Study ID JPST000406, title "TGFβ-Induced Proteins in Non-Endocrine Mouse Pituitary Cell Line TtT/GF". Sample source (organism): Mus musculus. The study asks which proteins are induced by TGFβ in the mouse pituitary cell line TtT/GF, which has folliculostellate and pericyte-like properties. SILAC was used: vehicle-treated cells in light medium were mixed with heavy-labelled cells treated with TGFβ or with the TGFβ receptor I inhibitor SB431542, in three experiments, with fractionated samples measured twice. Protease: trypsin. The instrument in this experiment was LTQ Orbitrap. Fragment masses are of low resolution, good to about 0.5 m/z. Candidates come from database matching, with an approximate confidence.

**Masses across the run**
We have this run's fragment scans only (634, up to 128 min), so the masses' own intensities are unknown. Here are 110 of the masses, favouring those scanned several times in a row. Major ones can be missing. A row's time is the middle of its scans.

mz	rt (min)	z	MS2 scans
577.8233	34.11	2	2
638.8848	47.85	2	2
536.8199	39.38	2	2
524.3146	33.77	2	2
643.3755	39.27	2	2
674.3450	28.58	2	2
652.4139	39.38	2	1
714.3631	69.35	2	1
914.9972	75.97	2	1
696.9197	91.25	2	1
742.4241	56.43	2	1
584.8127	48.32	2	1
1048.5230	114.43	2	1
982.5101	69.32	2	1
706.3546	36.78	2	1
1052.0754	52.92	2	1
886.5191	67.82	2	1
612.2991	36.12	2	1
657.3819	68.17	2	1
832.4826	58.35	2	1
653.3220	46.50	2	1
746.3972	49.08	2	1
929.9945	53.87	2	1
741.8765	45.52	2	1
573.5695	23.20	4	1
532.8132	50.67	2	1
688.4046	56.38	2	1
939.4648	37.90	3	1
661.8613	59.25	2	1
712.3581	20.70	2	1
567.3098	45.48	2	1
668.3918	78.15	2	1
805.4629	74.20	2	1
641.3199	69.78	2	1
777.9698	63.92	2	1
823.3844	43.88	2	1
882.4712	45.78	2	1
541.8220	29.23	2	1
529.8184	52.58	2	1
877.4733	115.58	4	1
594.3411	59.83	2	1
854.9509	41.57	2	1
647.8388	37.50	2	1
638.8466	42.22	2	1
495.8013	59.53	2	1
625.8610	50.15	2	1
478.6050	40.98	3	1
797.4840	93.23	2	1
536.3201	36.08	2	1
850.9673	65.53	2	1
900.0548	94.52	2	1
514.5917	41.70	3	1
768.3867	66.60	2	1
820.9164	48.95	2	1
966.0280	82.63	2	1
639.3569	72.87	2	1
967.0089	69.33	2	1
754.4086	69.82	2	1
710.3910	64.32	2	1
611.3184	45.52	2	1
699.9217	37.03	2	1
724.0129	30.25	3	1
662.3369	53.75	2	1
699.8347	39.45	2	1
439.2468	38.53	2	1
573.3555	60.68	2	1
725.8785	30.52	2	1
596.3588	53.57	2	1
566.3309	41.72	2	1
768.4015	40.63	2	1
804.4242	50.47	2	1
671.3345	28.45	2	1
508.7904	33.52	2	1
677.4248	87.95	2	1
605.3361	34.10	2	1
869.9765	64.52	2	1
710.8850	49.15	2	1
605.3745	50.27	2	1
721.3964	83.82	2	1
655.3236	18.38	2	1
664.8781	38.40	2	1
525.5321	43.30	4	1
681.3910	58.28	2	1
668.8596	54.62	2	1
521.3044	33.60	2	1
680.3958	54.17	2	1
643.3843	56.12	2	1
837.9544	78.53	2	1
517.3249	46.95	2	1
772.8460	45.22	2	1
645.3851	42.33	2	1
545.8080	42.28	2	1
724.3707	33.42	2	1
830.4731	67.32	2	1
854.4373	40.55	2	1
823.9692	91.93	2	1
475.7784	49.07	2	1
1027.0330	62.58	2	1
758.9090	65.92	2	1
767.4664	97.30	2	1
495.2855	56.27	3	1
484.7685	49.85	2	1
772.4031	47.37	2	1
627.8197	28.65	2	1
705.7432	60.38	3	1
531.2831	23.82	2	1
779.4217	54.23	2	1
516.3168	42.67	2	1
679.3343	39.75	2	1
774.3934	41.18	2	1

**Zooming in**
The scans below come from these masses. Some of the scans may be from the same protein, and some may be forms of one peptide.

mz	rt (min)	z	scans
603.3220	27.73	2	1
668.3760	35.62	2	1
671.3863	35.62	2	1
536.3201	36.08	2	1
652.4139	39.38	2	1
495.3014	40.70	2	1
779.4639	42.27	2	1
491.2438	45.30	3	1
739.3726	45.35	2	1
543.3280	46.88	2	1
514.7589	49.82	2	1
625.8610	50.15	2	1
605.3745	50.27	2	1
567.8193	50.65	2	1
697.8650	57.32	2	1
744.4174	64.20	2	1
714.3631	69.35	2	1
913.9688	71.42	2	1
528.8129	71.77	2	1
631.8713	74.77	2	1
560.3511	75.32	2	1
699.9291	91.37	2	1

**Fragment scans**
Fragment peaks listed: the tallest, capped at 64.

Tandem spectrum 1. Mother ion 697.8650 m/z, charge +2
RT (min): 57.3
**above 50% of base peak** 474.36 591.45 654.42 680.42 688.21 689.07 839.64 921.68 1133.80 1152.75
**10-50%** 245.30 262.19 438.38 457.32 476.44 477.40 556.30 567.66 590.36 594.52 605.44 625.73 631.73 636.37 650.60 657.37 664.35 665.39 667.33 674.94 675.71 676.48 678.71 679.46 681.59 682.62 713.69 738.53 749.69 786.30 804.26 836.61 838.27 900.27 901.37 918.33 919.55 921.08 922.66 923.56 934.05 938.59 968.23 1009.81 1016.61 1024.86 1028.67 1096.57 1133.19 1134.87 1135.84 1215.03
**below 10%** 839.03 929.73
Likeliest peptide: GWAAAVTFNPQAR[+6.0201]
Posterior probability: 99%
Protein: Phosphoribosylformylglycinamidine synthase (Pfas, Q5SUR0)
Ions assigned: 477.40 is y_4; 591.45 is y_5; 738.53 is y_6; 839.64 is y_7; 938.59 is y_8; 457.32 is b_5; 556.30 is b_6; 657.37 is b_7; 689.07 is prec-H2O^2

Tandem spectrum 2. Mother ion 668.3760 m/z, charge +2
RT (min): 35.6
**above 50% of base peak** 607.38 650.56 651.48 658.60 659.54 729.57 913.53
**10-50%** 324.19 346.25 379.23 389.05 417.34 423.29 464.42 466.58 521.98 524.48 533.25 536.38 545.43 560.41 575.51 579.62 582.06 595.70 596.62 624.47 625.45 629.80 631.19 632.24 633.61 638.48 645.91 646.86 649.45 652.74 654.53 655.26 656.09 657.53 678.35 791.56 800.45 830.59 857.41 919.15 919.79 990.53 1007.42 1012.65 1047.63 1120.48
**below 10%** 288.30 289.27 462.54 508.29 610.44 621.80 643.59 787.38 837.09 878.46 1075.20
Likeliest peptide: VSHVLAALQAGNR
Posterior probability: 99%
Protein: Talin-1 (Tln1, P26039)
Ions assigned: 289.27 is y_2; 346.25 is y_3; 417.34 is y_4; 545.43 is y_5; 658.60 is y_6; 729.57 is y_7; 800.45 is y_8; 913.53 is y_9; 1012.65 is y_10; 575.51 is y_11^2; 324.19 is b_3; 423.29 is b_4; 536.38 is b_5; 607.38 is b_6; 678.35 is b_7; 791.56 is b_8; 919.79 is b_9; 990.53 is b_10; 1047.63 is b_11; 508.29 is a_5; 659.54 is prec-H2O^2

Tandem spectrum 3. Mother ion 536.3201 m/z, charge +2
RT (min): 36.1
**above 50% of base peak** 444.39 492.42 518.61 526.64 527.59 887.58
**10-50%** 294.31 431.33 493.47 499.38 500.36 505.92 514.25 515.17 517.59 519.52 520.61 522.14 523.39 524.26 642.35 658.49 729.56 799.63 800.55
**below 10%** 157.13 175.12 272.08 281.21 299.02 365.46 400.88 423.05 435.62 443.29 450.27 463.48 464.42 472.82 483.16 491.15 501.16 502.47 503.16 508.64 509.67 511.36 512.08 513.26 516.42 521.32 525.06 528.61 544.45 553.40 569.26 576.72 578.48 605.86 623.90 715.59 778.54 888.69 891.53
Likeliest peptide: AISAANLHLR[+6.0201]
Posterior probability: 99%
Protein: Pre-mRNA-processing-splicing factor 8 (Prpf8, Q99PV0)
Ions assigned: 294.31 is y_2; 431.33 is y_3; 544.45 is y_4; 658.49 is y_5; 729.56 is y_6; 365.46 is y_6^2; 800.55 is y_7; 400.88 is y_7^2; 887.58 is y_8; 444.39 is y_8^2; 272.08 is b_3; 778.54 is b_8; 891.53 is b_9; 511.36 is b_6-NH3; 157.13 is a_2; 500.36 is a_6; 527.59 is prec-H2O^2; 888.69 is y_8 M+1

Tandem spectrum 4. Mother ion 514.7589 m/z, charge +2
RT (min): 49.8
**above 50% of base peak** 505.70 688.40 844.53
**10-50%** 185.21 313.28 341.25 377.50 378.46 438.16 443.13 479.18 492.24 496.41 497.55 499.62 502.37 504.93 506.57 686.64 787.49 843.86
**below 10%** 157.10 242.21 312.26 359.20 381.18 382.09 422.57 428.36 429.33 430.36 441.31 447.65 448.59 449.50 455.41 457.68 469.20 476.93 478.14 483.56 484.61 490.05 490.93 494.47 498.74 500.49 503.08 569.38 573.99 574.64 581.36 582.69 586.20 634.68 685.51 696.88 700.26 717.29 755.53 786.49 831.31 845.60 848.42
Likeliest peptide: ALGVNMMMR[+6.0201]
Posterior probability: 99%
Protein: Cellular retinoic acid-binding protein 2 (Crabp2, P22935)
Ions assigned: 312.26 is y_2; 688.40 is y_5; 787.49 is y_6; 844.53 is y_7; 185.21 is b_2; 242.21 is b_3; 341.25 is b_4; 455.41 is b_5; 848.42 is b_8; 569.38 is b_6-NH3; 313.28 is a_4; 505.70 is prec-H2O^2; 845.60 is y_7 M+1

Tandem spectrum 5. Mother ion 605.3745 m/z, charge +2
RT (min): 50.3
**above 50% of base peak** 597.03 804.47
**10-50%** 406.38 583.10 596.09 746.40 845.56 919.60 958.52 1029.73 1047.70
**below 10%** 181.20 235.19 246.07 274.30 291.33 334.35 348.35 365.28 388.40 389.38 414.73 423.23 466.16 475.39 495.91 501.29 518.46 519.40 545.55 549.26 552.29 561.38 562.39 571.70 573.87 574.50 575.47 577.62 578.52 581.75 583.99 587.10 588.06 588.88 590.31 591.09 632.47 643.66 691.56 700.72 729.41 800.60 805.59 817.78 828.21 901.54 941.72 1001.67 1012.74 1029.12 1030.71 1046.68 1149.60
Likeliest peptide: R[+6.0201]QDLLNVLAR[+6.0201]
Posterior probability: 99%
Protein: PAT complex subunit CCDC47 (Ccdc47, Q9D024)
Ions assigned: 181.20 is y_1; 365.28 is y_3; 578.52 is y_5; 691.56 is y_6; 804.47 is y_7; 919.60 is y_8; 1047.70 is y_9; 291.33 is b_2; 406.38 is b_3; 519.40 is b_4; 632.47 is b_5; 746.40 is b_6; 845.56 is b_7; 958.52 is b_8; 1029.73 is b_9; 348.35 is y_3-NH3; 561.38 is y_5-NH3; 901.54 is y_8-H2O; 274.30 is b_2-NH3; 388.40 is b_3-H2O; 389.38 is b_3-NH3; 729.41 is b_6-NH3; 941.72 is b_8-NH3; 1012.74 is b_9-NH3; 1001.67 is a_9; 596.09 is prec-H2O^2; 805.59 is y_7 M+1; 1030.71 is b_9 M+1

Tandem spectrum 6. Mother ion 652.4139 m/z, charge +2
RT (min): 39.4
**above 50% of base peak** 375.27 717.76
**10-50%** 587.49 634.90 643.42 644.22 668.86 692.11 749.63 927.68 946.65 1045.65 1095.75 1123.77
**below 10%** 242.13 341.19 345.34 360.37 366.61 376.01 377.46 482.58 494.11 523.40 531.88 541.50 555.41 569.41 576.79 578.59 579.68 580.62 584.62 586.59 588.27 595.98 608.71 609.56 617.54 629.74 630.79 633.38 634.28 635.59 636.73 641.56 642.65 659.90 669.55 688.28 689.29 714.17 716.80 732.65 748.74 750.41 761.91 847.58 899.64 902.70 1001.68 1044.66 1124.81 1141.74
Likeliest peptide: LQVVDR[+6.0201]PLPVR[+6.0201]
Posterior probability: 99%
Protein: Fatty acid synthase (Fasn, P19096)
Ions assigned: 377.46 is y_3; 587.49 is y_5; 749.63 is y_6; 375.27 is y_6^2; 595.98 is y_10^2; 555.41 is b_5; 927.68 is b_8; 1123.77 is b_10; 360.37 is y_3-NH3; 732.65 is y_6-NH3; 847.58 is y_7-NH3; 946.65 is y_8-NH3; 899.64 is a_8; 1095.75 is a_10; 643.42 is prec-H2O^2; 1124.81 is b_10 M+1

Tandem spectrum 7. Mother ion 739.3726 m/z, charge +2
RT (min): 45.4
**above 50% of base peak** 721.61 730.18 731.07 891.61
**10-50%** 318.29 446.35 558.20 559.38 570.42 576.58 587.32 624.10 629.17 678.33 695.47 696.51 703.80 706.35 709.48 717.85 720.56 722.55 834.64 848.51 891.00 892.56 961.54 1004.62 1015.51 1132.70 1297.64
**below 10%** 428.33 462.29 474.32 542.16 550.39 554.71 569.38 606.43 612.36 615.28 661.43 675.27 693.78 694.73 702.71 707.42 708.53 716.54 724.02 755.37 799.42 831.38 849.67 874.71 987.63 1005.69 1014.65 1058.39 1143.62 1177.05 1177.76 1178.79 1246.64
Likeliest peptide: AC[+57.0215]NQLGQFLQHR[+6.0201]
Posterior probability: 99%
Protein: AP-2 complex subunit alpha-2 (Ap2a2, P17427) (or a close relative)
Ions assigned: 318.29 is y_2; 446.35 is y_3; 559.38 is y_4; 706.35 is y_5; 834.64 is y_6; 891.61 is y_7; 1004.62 is y_8; 1132.70 is y_9; 1246.64 is y_10; 624.10 is y_10^2; 474.32 is b_4; 587.32 is b_5; 1297.64 is b_11; 428.33 is y_3-H2O; 987.63 is y_8-NH3; 569.38 is b_5-H2O; 570.42 is b_5-NH3; 755.37 is b_7-NH3; 1014.65 is b_9-H2O; 1015.51 is b_9-NH3; 1143.62 is b_10-NH3; 730.18 is prec-H2O^2; 707.42 is y_5 M+1; 892.56 is y_7 M+1; 1005.69 is y_8 M+1

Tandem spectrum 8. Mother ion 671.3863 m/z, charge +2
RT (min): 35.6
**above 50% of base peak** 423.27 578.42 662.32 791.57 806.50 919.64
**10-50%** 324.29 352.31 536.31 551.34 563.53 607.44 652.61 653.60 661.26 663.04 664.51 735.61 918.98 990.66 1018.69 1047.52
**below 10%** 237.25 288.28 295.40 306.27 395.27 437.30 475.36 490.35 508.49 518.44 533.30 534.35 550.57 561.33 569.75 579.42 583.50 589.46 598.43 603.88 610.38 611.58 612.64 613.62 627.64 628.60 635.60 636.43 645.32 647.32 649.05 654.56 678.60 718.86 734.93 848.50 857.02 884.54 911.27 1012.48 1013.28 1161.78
Against scan 2, this peptide measures about 6.02 Da heavier. Shared peaks include that scan's b_3, b_5, b_6, b_7, b_8, b_10 and b_11. Moved by the same mass: that scan's y_3 to 352.31, y_5 to 551.34, y_6 to 664.51, y_7 to 735.61, y_8 to 806.50.
Likeliest peptide: VSHVLAALQAGNR[+6.0201]
Posterior probability: 99%
Protein: Talin-1 (Tln1, P26039)
Ions assigned: 352.31 is y_3; 551.34 is y_5; 664.51 is y_6; 735.61 is y_7; 806.50 is y_8; 919.64 is y_9; 1018.69 is y_10; 578.42 is y_11^2; 324.29 is b_3; 536.31 is b_5; 607.44 is b_6; 678.60 is b_7; 791.57 is b_8; 990.66 is b_10; 1047.52 is b_11; 1161.78 is b_12; 533.30 is y_5-H2O; 534.35 is y_5-NH3; 306.27 is b_3-H2O; 518.44 is b_5-H2O; 589.46 is b_6-H2O; 395.27 is a_4; 508.49 is a_5; 423.27 is y_4 or b_4; 662.32 is prec-H2O^2

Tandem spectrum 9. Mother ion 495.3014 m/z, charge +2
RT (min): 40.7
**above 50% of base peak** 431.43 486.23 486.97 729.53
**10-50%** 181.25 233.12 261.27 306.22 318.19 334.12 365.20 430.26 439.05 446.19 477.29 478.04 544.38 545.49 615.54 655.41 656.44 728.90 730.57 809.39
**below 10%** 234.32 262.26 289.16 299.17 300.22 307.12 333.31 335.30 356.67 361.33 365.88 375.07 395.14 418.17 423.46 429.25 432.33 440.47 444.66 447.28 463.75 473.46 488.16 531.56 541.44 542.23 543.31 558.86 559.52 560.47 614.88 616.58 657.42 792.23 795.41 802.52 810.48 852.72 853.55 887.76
Likeliest peptide: LFNAIIHR[+6.0201]
Posterior probability: 99%
Protein: Plectin (Plec, Q9QXS1)
Ions assigned: 181.25 is y_1; 318.19 is y_2; 431.43 is y_3; 544.38 is y_4; 615.54 is y_5; 729.53 is y_6; 365.20 is y_6^2; 439.05 is y_7^2; 261.27 is b_2; 446.19 is b_4; 559.52 is b_5; 809.39 is b_7; 300.22 is y_2-H2O; 429.25 is b_4-NH3; 541.44 is b_5-H2O; 542.23 is b_5-NH3; 655.41 is b_6-NH3; 233.12 is a_2; 486.23 is prec-H2O^2; 432.33 is y_3 M+1; 447.28 is b_4 M+1; 543.31 is b_5-NH3 M+1; 545.49 is y_4 M+1; 616.58 is y_5 M+1; 656.44 is b_6-NH3 M+1; 730.57 is y_6 M+1; 810.48 is b_7 M+1

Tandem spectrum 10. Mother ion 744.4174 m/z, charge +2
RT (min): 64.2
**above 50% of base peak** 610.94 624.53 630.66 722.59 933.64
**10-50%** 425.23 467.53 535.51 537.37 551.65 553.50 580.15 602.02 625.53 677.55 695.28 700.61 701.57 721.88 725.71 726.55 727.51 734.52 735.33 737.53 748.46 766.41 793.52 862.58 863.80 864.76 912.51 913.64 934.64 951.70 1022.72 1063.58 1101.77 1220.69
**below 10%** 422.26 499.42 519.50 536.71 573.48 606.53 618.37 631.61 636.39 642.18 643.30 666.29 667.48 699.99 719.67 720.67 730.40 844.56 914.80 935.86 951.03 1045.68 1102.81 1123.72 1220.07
Likeliest peptide: GPLPTASAAPSLPFR[+6.0201]
Posterior probability: 99%
Protein: C3H1-type domain-containing protein (Zc3h7a, Q3UBH9)
Ions assigned: 425.23 is y_3; 722.59 is y_6; 793.52 is y_7; 864.76 is y_8; 951.70 is y_9; 1022.72 is y_10; 1123.72 is y_11; 1220.69 is y_12; 610.94 is y_12^2; 537.37 is b_6; 624.53 is b_7; 766.41 is b_9; 1063.58 is b_12; 519.50 is b_6-H2O; 606.53 is b_7-H2O; 677.55 is b_8-H2O; 748.46 is b_9-H2O; 1045.68 is b_12-H2O; 667.48 is y_13^2 or a_8; 735.33 is prec-H2O^2

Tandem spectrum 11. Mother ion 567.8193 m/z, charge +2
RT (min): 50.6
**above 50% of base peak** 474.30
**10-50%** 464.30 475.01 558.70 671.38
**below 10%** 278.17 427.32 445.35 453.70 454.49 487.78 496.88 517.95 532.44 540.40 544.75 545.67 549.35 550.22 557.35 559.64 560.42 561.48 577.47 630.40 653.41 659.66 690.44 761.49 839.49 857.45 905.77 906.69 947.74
Likeliest peptide: AASGSALLWPR[+6.0201]
Posterior probability: 99%
Protein: Isoamyl acetate-hydrolyzing esterase 1 homolog (Iah1, Q9DB29)
Ions assigned: 278.17 is y_2; 464.30 is y_3; 577.47 is y_4; 690.44 is y_5; 496.88 is y_9^2; 671.38 is b_8; 857.45 is b_9; 653.41 is b_8-H2O; 839.49 is b_9-H2O; 558.70 is prec-H2O^2

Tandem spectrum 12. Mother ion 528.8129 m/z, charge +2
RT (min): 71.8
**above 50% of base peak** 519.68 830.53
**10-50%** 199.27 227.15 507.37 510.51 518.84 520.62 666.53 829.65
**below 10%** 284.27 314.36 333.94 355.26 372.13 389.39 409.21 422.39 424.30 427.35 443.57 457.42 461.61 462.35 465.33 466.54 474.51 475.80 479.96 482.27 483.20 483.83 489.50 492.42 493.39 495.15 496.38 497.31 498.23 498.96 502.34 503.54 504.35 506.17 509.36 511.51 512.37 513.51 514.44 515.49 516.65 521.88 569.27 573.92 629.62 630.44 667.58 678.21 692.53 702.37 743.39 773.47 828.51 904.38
Likeliest peptide: LISLFQAMK[+6.0201]
Posterior probability: 99%
Protein: Plectin (Plec, Q9QXS1)
Ions assigned: 355.26 is y_3; 483.20 is y_4; 630.44 is y_5; 743.39 is y_6; 830.53 is y_7; 227.15 is b_2; 314.36 is b_3; 702.37 is b_6; 773.47 is b_7; 904.38 is b_8; 409.21 is b_4-H2O; 199.27 is a_2; 519.68 is prec-H2O^2

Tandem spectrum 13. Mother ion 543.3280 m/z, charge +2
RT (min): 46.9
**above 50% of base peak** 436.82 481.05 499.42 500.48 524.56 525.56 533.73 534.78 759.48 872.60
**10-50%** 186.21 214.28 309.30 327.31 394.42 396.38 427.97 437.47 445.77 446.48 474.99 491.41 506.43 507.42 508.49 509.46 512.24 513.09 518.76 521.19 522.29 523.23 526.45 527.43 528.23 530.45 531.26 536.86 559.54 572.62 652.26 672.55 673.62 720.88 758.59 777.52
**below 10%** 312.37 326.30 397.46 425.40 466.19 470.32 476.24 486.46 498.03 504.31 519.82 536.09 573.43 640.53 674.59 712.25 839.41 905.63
Likeliest peptide: NVLSLLHQR[+6.0201]
Posterior probability: 99%
Protein: Peroxisomal membrane protein PMP34 (Slc25a17, O70579)
Ions assigned: 446.48 is y_3; 559.54 is y_4; 672.55 is y_5; 759.48 is y_6; 872.60 is y_7; 436.82 is y_7^2; 486.46 is y_8^2; 214.28 is b_2; 327.31 is b_3; 640.53 is b_6; 777.52 is b_7; 905.63 is b_8; 509.46 is b_5-H2O; 186.21 is a_2; 309.30 is y_2 or b_3-H2O; 534.78 is prec-H2O^2; 673.62 is y_5 M+1

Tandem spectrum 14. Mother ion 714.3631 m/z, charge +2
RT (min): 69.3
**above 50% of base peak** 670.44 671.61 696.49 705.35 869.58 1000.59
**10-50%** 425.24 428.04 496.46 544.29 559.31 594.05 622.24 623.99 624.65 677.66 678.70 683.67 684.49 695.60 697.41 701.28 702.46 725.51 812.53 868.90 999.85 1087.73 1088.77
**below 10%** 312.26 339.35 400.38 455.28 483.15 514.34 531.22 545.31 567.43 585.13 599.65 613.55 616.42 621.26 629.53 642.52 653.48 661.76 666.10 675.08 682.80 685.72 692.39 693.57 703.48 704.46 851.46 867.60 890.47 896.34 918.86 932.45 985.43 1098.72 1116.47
Likeliest peptide: ALGWMGSTGAALMR[+6.0201]
Posterior probability: 99%
Protein: Cytoplasmic 60S subunit biogenesis factor ZNF622 (Znf622, Q91VY9)
Ions assigned: 312.26 is y_2; 425.24 is y_3; 496.46 is y_4; 567.43 is y_5; 725.51 is y_7; 812.53 is y_8; 869.58 is y_9; 1000.59 is y_10; 594.05 is y_11^2; 559.31 is b_5; 616.42 is b_6; 932.45 is b_10; 851.46 is y_9-H2O; 1098.72 is b_12-H2O; 400.38 is a_4; 705.35 is prec-H2O^2

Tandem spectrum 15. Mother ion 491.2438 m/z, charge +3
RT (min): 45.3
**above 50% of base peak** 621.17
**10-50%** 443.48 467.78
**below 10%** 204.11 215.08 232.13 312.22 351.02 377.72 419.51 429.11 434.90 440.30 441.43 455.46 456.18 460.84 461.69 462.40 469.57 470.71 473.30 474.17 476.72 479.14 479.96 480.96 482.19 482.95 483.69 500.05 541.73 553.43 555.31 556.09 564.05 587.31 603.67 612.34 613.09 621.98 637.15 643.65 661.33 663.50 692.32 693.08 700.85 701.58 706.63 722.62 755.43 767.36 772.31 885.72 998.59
Compared with scan 7, this peptide measures about 6.02 Da lighter. The peaks in common include scan 7's b_5. Shifted by that mass, divided by the ion's charge: scan 7's y_3 to 440.30, y_4 to 553.43, y_10^2 to 621.17.
Likeliest peptide: AC[+57.0215]NQLGQFLQHR
Posterior probability: 99%
Protein: AP-2 complex subunit alpha-2 (Ap2a2, P17427) (or a close relative)
Ions assigned: 440.30 is y_3; 553.43 is y_4; 443.48 is y_7^2; 500.05 is y_8^2; 564.05 is y_9^2; 621.17 is y_10^2; 700.85 is y_11^2; 467.78 is y_11^3; 232.13 is b_2; 587.31 is b_5; 441.43 is y_3 M+1

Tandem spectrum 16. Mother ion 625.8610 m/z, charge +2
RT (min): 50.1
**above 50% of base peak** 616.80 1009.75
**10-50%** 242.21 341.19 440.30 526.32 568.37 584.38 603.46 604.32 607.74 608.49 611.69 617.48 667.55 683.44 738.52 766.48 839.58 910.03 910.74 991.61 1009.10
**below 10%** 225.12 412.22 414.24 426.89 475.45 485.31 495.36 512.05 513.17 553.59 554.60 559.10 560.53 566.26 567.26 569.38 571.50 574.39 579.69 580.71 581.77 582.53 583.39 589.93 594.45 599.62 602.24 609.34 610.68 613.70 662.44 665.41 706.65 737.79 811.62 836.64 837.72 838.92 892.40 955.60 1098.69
Likeliest peptide: LQVATAVQWTK[+6.0201]
Posterior probability: 99%
Protein: Integrin alpha-5 (Itga5, P11688)
Ions assigned: 440.30 is y_3; 568.37 is y_4; 667.55 is y_5; 738.52 is y_6; 839.58 is y_7; 910.74 is y_8; 1009.75 is y_9; 242.21 is b_2; 341.19 is b_3; 412.22 is b_4; 513.17 is b_5; 584.38 is b_6; 683.44 is b_7; 811.62 is b_8; 1098.69 is b_10; 991.61 is y_9-H2O; 225.12 is b_2-NH3; 495.36 is b_5-H2O; 566.26 is b_6-H2O; 665.41 is b_7-H2O; 485.31 is a_5; 616.80 is prec-H2O^2

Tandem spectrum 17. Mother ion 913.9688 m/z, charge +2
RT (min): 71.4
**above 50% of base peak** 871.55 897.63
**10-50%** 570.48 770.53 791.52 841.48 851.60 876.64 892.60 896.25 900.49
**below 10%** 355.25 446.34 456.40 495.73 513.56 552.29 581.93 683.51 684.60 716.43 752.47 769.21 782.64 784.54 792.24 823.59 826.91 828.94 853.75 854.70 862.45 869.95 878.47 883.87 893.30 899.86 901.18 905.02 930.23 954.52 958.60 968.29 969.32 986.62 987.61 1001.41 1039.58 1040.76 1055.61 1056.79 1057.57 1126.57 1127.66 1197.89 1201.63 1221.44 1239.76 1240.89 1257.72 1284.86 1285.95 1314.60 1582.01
Likeliest peptide: NMPSLSAATLASLGGTSSR[+6.0201]
Posterior probability: 99%
Protein: Isoform 2 of Leucine-rich repeat flightless-interacting protein 1 (Lrrfip1, Q3UZ39-2) (or a close relative)
Ions assigned: 355.25 is y_3; 456.40 is y_4; 513.56 is y_5; 570.48 is y_6; 770.53 is y_8; 841.48 is y_9; 954.52 is y_10; 1055.61 is y_11; 1197.89 is y_13; 1284.86 is y_14; 1582.01 is y_17; 791.52 is y_17^2; 986.62 is b_10; 1057.57 is b_11; 1257.72 is b_13; 1314.60 is b_14; 552.29 is y_6-H2O; 752.47 is y_8-H2O; 823.59 is y_9-H2O; 782.64 is y_17-H2O^2; 1039.58 is b_11-H2O; 1239.76 is b_13-H2O; 958.60 is a_10; 905.02 is prec-H2O^2; 987.61 is b_10 M+1; 1056.79 is y_11 M+1; 1240.89 is b_13-H2O M+1; 1285.95 is y_14 M+1

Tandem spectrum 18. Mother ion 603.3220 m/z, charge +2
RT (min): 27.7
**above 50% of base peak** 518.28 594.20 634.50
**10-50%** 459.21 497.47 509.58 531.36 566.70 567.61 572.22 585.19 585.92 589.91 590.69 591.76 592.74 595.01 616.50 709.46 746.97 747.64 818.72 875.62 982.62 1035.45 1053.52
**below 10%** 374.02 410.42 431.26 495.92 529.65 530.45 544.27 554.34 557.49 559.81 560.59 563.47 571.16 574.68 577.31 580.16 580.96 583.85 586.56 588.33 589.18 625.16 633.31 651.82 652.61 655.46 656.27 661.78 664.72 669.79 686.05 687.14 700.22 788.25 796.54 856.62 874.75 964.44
Likeliest peptide: GESGGAVFLGRR
Posterior probability: 40%
Protein: Complement C2 (C2, P21180), if the peptide is right
Ions assigned: 747.64 is y_6; 818.72 is y_7; 459.21 is b_6; 530.45 is a_7; 875.62 is y_8 or b_10; 594.20 is prec-H2O^2

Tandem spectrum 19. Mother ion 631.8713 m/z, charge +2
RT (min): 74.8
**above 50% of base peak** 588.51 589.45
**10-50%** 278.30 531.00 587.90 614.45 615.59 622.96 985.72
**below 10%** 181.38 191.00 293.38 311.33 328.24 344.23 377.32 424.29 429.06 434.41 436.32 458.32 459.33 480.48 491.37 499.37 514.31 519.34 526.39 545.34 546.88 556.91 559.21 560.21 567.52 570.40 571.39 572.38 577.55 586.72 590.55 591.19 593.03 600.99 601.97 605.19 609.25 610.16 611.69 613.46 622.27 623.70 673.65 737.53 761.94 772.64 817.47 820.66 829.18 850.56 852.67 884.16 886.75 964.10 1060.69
Likeliest peptide: AMPLIFVGGVPR[+6.0201]
Posterior probability: 99%
Protein: Protein-tyrosine sulfotransferase 2 (Tpst2, O88856)
Ions assigned: 278.30 is y_2; 377.32 is y_3; 434.41 is y_4; 491.37 is y_5; 737.53 is y_7; 850.56 is y_8; 531.00 is y_10^2; 526.39 is b_5; 772.64 is b_7; 985.72 is b_10; 622.96 is prec-H2O^2

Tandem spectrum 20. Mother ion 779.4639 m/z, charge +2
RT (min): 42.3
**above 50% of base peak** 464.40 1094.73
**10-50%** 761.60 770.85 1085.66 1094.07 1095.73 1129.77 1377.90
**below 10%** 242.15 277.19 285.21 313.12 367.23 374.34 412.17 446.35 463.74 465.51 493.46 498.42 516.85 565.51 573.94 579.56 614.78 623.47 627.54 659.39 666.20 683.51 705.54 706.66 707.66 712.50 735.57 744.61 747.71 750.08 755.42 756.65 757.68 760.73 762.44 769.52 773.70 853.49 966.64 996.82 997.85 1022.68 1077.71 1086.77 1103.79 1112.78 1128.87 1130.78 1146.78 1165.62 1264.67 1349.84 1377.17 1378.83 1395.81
Likeliest peptide: AAVAVPNR[+6.0201]PPDAVLR[+6.0201]
Posterior probability: 99%
Protein: Peroxisomal multifunctional enzyme type 2 (Hsd17b4, P51660)
Ions assigned: 464.40 is y_4; 579.56 is y_5; 1146.78 is y_10; 573.94 is y_10^2; 313.12 is b_4; 1094.73 is b_11; 1264.67 is b_13; 1377.90 is b_14; 277.19 is y_2-NH3; 755.42 is y_7-H2O; 1128.87 is y_10-H2O; 1129.77 is y_10-NH3; 1349.84 is a_14; 770.85 is prec-H2O^2; 465.51 is y_4 M+1; 1095.73 is b_11 M+1; 1130.78 is y_10-NH3 M+1; 1378.83 is b_14 M+1

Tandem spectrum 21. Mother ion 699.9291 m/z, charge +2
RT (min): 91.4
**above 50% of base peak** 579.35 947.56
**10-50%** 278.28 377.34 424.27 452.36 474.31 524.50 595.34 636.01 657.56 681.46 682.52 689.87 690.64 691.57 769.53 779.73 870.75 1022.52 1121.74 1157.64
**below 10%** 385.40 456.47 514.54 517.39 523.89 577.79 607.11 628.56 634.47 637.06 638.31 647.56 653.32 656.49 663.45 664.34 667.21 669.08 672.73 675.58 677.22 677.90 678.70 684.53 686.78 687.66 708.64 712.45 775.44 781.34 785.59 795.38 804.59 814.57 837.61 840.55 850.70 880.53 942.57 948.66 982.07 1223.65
Likeliest peptide: AGLPLPAALAFVPR[+6.0201]
Posterior probability: 99%
Protein: E3 ubiquitin-protein ligase HECTD3 (Hectd3, Q3U487)
Ions assigned: 278.28 is y_2; 377.34 is y_3; 524.50 is y_4; 595.34 is y_5; 708.64 is y_6; 779.73 is y_7; 850.70 is y_8; 947.56 is y_9; 474.31 is y_9^2; 1157.64 is y_11; 579.35 is y_11^2; 636.01 is y_12^2; 452.36 is b_5; 804.59 is b_9; 1022.52 is b_11; 1121.74 is b_12; 424.27 is a_5; 663.45 is a_8; 948.66 is y_9 M+1

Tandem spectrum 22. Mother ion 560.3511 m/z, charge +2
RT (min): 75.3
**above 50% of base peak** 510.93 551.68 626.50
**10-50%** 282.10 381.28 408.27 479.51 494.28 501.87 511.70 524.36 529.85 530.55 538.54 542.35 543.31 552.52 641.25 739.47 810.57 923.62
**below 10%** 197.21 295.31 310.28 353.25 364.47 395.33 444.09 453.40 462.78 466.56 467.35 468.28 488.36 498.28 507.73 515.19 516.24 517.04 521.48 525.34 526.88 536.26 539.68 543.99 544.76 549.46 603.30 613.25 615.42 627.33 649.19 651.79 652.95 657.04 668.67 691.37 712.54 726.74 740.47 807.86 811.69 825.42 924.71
Likeliest peptide: VPLALFALNR[+6.0201]
Posterior probability: 99%
Protein: Xaa-Pro dipeptidase (Pepd, Q11136)
Ions assigned: 295.31 is y_2; 408.27 is y_3; 479.51 is y_4; 626.50 is y_5; 739.47 is y_6; 810.57 is y_7; 923.62 is y_8; 510.93 is y_9^2; 197.21 is b_2; 310.28 is b_3; 381.28 is b_4; 494.28 is b_5; 641.25 is b_6; 712.54 is b_7; 825.42 is b_8; 282.10 is a_3; 353.25 is a_4; 551.68 is prec-H2O^2; 627.33 is y_5 M+1; 740.47 is y_6 M+1; 811.69 is y_7 M+1; 924.71 is y_8 M+1

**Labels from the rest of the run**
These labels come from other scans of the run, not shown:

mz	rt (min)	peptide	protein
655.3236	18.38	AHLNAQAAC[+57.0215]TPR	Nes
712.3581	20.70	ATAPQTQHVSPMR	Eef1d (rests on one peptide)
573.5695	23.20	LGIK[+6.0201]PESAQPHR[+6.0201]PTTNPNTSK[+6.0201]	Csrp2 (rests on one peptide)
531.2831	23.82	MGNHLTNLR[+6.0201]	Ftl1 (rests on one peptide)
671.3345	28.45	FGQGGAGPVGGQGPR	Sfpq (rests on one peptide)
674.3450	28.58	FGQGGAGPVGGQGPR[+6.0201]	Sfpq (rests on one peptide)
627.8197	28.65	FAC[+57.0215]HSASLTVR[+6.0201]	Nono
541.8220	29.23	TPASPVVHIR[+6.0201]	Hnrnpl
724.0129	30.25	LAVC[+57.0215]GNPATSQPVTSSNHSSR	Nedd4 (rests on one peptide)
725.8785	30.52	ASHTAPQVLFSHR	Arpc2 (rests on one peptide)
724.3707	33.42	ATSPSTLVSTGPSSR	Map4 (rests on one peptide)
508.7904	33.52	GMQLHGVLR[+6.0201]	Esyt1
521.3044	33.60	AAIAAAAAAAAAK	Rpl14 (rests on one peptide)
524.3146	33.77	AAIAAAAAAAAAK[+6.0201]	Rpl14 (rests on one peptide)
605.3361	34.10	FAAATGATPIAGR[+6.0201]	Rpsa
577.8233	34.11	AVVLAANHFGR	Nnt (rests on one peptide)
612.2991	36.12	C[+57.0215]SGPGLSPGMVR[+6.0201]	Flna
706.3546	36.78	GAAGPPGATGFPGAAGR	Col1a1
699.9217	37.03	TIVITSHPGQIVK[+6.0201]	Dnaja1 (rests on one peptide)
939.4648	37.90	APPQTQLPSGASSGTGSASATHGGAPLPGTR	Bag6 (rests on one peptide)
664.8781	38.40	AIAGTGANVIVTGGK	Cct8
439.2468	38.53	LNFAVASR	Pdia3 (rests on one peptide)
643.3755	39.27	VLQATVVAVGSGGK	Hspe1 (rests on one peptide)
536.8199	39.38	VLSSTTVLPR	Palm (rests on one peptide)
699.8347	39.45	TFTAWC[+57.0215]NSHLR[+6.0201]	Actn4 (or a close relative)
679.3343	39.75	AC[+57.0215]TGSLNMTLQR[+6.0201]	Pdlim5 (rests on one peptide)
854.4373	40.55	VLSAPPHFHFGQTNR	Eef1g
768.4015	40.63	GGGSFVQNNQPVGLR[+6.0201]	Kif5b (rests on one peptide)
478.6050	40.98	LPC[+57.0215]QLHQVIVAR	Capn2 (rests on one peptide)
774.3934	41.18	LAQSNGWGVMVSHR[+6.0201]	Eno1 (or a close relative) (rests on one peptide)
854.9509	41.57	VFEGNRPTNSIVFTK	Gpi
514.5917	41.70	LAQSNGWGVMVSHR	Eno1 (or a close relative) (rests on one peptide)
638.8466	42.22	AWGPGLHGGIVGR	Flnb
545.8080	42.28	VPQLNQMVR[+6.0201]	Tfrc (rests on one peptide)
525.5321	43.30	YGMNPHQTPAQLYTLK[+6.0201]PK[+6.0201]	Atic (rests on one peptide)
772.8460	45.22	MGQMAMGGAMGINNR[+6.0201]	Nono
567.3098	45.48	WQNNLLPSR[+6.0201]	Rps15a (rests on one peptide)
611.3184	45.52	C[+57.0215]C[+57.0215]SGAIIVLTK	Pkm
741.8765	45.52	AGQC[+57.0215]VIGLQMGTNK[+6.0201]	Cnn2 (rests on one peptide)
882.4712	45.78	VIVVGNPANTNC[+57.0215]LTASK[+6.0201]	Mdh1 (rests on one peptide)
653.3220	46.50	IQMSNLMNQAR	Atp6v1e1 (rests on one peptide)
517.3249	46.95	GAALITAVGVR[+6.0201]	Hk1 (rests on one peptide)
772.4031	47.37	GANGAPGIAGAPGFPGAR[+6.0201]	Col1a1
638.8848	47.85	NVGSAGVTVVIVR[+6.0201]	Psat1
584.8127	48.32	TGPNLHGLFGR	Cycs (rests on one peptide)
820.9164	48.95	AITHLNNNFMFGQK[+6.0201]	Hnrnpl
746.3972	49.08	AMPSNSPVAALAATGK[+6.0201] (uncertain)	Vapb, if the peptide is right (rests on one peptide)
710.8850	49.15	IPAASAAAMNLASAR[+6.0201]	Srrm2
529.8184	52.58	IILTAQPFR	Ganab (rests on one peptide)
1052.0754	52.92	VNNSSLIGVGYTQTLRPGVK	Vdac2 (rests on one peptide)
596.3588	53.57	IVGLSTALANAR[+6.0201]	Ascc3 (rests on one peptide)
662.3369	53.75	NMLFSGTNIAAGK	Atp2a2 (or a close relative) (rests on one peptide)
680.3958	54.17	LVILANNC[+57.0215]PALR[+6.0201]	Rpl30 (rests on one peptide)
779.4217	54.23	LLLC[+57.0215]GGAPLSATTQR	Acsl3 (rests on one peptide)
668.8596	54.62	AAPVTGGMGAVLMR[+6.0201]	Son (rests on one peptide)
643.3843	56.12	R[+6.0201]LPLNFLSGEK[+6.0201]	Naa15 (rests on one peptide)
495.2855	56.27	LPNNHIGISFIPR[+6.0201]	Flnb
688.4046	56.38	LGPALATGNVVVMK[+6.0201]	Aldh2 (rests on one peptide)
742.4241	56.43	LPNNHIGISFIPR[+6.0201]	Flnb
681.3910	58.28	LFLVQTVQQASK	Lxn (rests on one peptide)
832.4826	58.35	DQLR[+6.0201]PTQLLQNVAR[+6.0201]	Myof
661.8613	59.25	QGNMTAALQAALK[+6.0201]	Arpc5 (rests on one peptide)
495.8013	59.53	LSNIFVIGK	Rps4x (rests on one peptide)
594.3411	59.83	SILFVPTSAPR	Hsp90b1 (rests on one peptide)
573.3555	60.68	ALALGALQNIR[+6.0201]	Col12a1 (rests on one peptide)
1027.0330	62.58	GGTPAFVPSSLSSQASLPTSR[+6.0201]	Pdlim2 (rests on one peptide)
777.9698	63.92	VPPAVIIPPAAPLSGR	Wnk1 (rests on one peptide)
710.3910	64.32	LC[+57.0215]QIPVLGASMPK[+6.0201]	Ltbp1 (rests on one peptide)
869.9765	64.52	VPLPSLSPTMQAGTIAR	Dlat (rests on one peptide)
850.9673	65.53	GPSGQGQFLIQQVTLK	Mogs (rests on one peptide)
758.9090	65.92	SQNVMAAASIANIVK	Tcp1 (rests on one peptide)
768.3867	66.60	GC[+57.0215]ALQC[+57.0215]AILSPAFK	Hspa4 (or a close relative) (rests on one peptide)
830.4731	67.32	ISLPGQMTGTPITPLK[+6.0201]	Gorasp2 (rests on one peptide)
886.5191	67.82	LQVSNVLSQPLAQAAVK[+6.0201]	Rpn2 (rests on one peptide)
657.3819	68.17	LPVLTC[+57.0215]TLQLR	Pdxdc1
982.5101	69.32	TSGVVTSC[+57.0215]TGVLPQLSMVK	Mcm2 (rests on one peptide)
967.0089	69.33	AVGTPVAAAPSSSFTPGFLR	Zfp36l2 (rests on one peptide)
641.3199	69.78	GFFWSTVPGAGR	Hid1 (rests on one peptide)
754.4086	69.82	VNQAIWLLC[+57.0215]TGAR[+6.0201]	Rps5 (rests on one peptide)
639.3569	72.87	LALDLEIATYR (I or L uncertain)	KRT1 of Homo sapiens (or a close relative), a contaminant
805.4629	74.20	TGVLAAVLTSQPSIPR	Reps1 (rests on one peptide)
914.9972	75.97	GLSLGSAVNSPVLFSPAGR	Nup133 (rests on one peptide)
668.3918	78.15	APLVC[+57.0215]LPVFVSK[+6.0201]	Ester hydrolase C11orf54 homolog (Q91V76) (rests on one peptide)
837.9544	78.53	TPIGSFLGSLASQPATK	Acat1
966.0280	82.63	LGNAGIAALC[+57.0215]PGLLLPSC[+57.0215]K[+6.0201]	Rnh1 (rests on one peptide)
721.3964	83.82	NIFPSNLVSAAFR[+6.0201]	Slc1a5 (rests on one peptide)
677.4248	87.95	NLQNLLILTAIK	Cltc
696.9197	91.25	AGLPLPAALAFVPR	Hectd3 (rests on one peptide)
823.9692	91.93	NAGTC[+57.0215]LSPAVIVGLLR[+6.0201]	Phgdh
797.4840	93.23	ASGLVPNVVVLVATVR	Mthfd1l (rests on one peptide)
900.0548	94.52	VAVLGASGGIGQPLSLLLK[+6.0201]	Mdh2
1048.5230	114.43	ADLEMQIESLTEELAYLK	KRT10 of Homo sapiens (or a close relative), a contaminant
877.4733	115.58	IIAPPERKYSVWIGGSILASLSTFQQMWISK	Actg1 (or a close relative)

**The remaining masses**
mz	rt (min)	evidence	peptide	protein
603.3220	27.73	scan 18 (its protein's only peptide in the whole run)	GESGGAVFLGRR (only a guess)	C2, if the peptide is right (rests on one peptide)
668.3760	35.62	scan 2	VSHVLAALQAGNR	Tln1
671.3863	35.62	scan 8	VSHVLAALQAGNR[+6.0201]	Tln1
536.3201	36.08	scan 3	AISAANLHLR[+6.0201]	Prpf8
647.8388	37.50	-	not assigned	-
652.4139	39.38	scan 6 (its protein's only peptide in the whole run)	LQVVDR[+6.0201]PLPVR[+6.0201]	Fasn (rests on one peptide)
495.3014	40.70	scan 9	LFNAIIHR[+6.0201]	Plec
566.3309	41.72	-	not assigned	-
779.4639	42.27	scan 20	AAVAVPNR[+6.0201]PPDAVLR[+6.0201]	Hsd17b4
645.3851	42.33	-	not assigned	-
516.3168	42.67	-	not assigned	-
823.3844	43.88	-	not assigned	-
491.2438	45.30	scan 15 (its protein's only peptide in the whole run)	AC[+57.0215]NQLGQFLQHR	Ap2a2 (or a close relative) (rests on one peptide)
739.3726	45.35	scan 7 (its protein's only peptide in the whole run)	AC[+57.0215]NQLGQFLQHR[+6.0201]	Ap2a2 (or a close relative) (rests on one peptide)
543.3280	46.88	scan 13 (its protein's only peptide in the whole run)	NVLSLLHQR[+6.0201]	Slc25a17 (rests on one peptide)
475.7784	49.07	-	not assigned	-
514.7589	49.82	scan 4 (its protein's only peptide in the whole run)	ALGVNMMMR[+6.0201]	Crabp2 (rests on one peptide)
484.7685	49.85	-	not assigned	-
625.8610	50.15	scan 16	LQVATAVQWTK[+6.0201]	Itga5
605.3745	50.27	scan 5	R[+6.0201]QDLLNVLAR[+6.0201]	Ccdc47
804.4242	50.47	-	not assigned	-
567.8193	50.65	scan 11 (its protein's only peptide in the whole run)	AASGSALLWPR[+6.0201]	Iah1 (rests on one peptide)
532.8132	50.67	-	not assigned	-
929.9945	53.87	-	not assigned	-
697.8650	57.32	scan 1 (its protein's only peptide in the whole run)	GWAAAVTFNPQAR[+6.0201]	Pfas (rests on one peptide)
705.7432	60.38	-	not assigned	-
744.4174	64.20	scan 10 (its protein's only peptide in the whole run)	GPLPTASAAPSLPFR[+6.0201]	Zc3h7a (rests on one peptide)
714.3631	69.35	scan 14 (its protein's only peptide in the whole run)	ALGWMGSTGAALMR[+6.0201]	Znf622 (rests on one peptide)
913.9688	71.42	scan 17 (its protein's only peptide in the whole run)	NMPSLSAATLASLGGTSSR[+6.0201]	Lrrfip1 (or a close relative) (rests on one peptide)
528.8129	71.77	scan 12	LISLFQAMK[+6.0201]	Plec
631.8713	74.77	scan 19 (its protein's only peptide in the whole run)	AMPLIFVGGVPR[+6.0201]	Tpst2 (rests on one peptide)
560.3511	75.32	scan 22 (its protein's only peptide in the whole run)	VPLALFALNR[+6.0201]	Pepd (rests on one peptide)
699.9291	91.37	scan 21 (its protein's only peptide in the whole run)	AGLPLPAALAFVPR[+6.0201]	Hectd3 (rests on one peptide)
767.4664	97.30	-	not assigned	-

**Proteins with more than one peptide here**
- Scans 9 and 12: 2 peptides of Plectin (Plec, Q9QXS1). These scans cover residues 340-347 and 4166-4174 of its 4691 residues.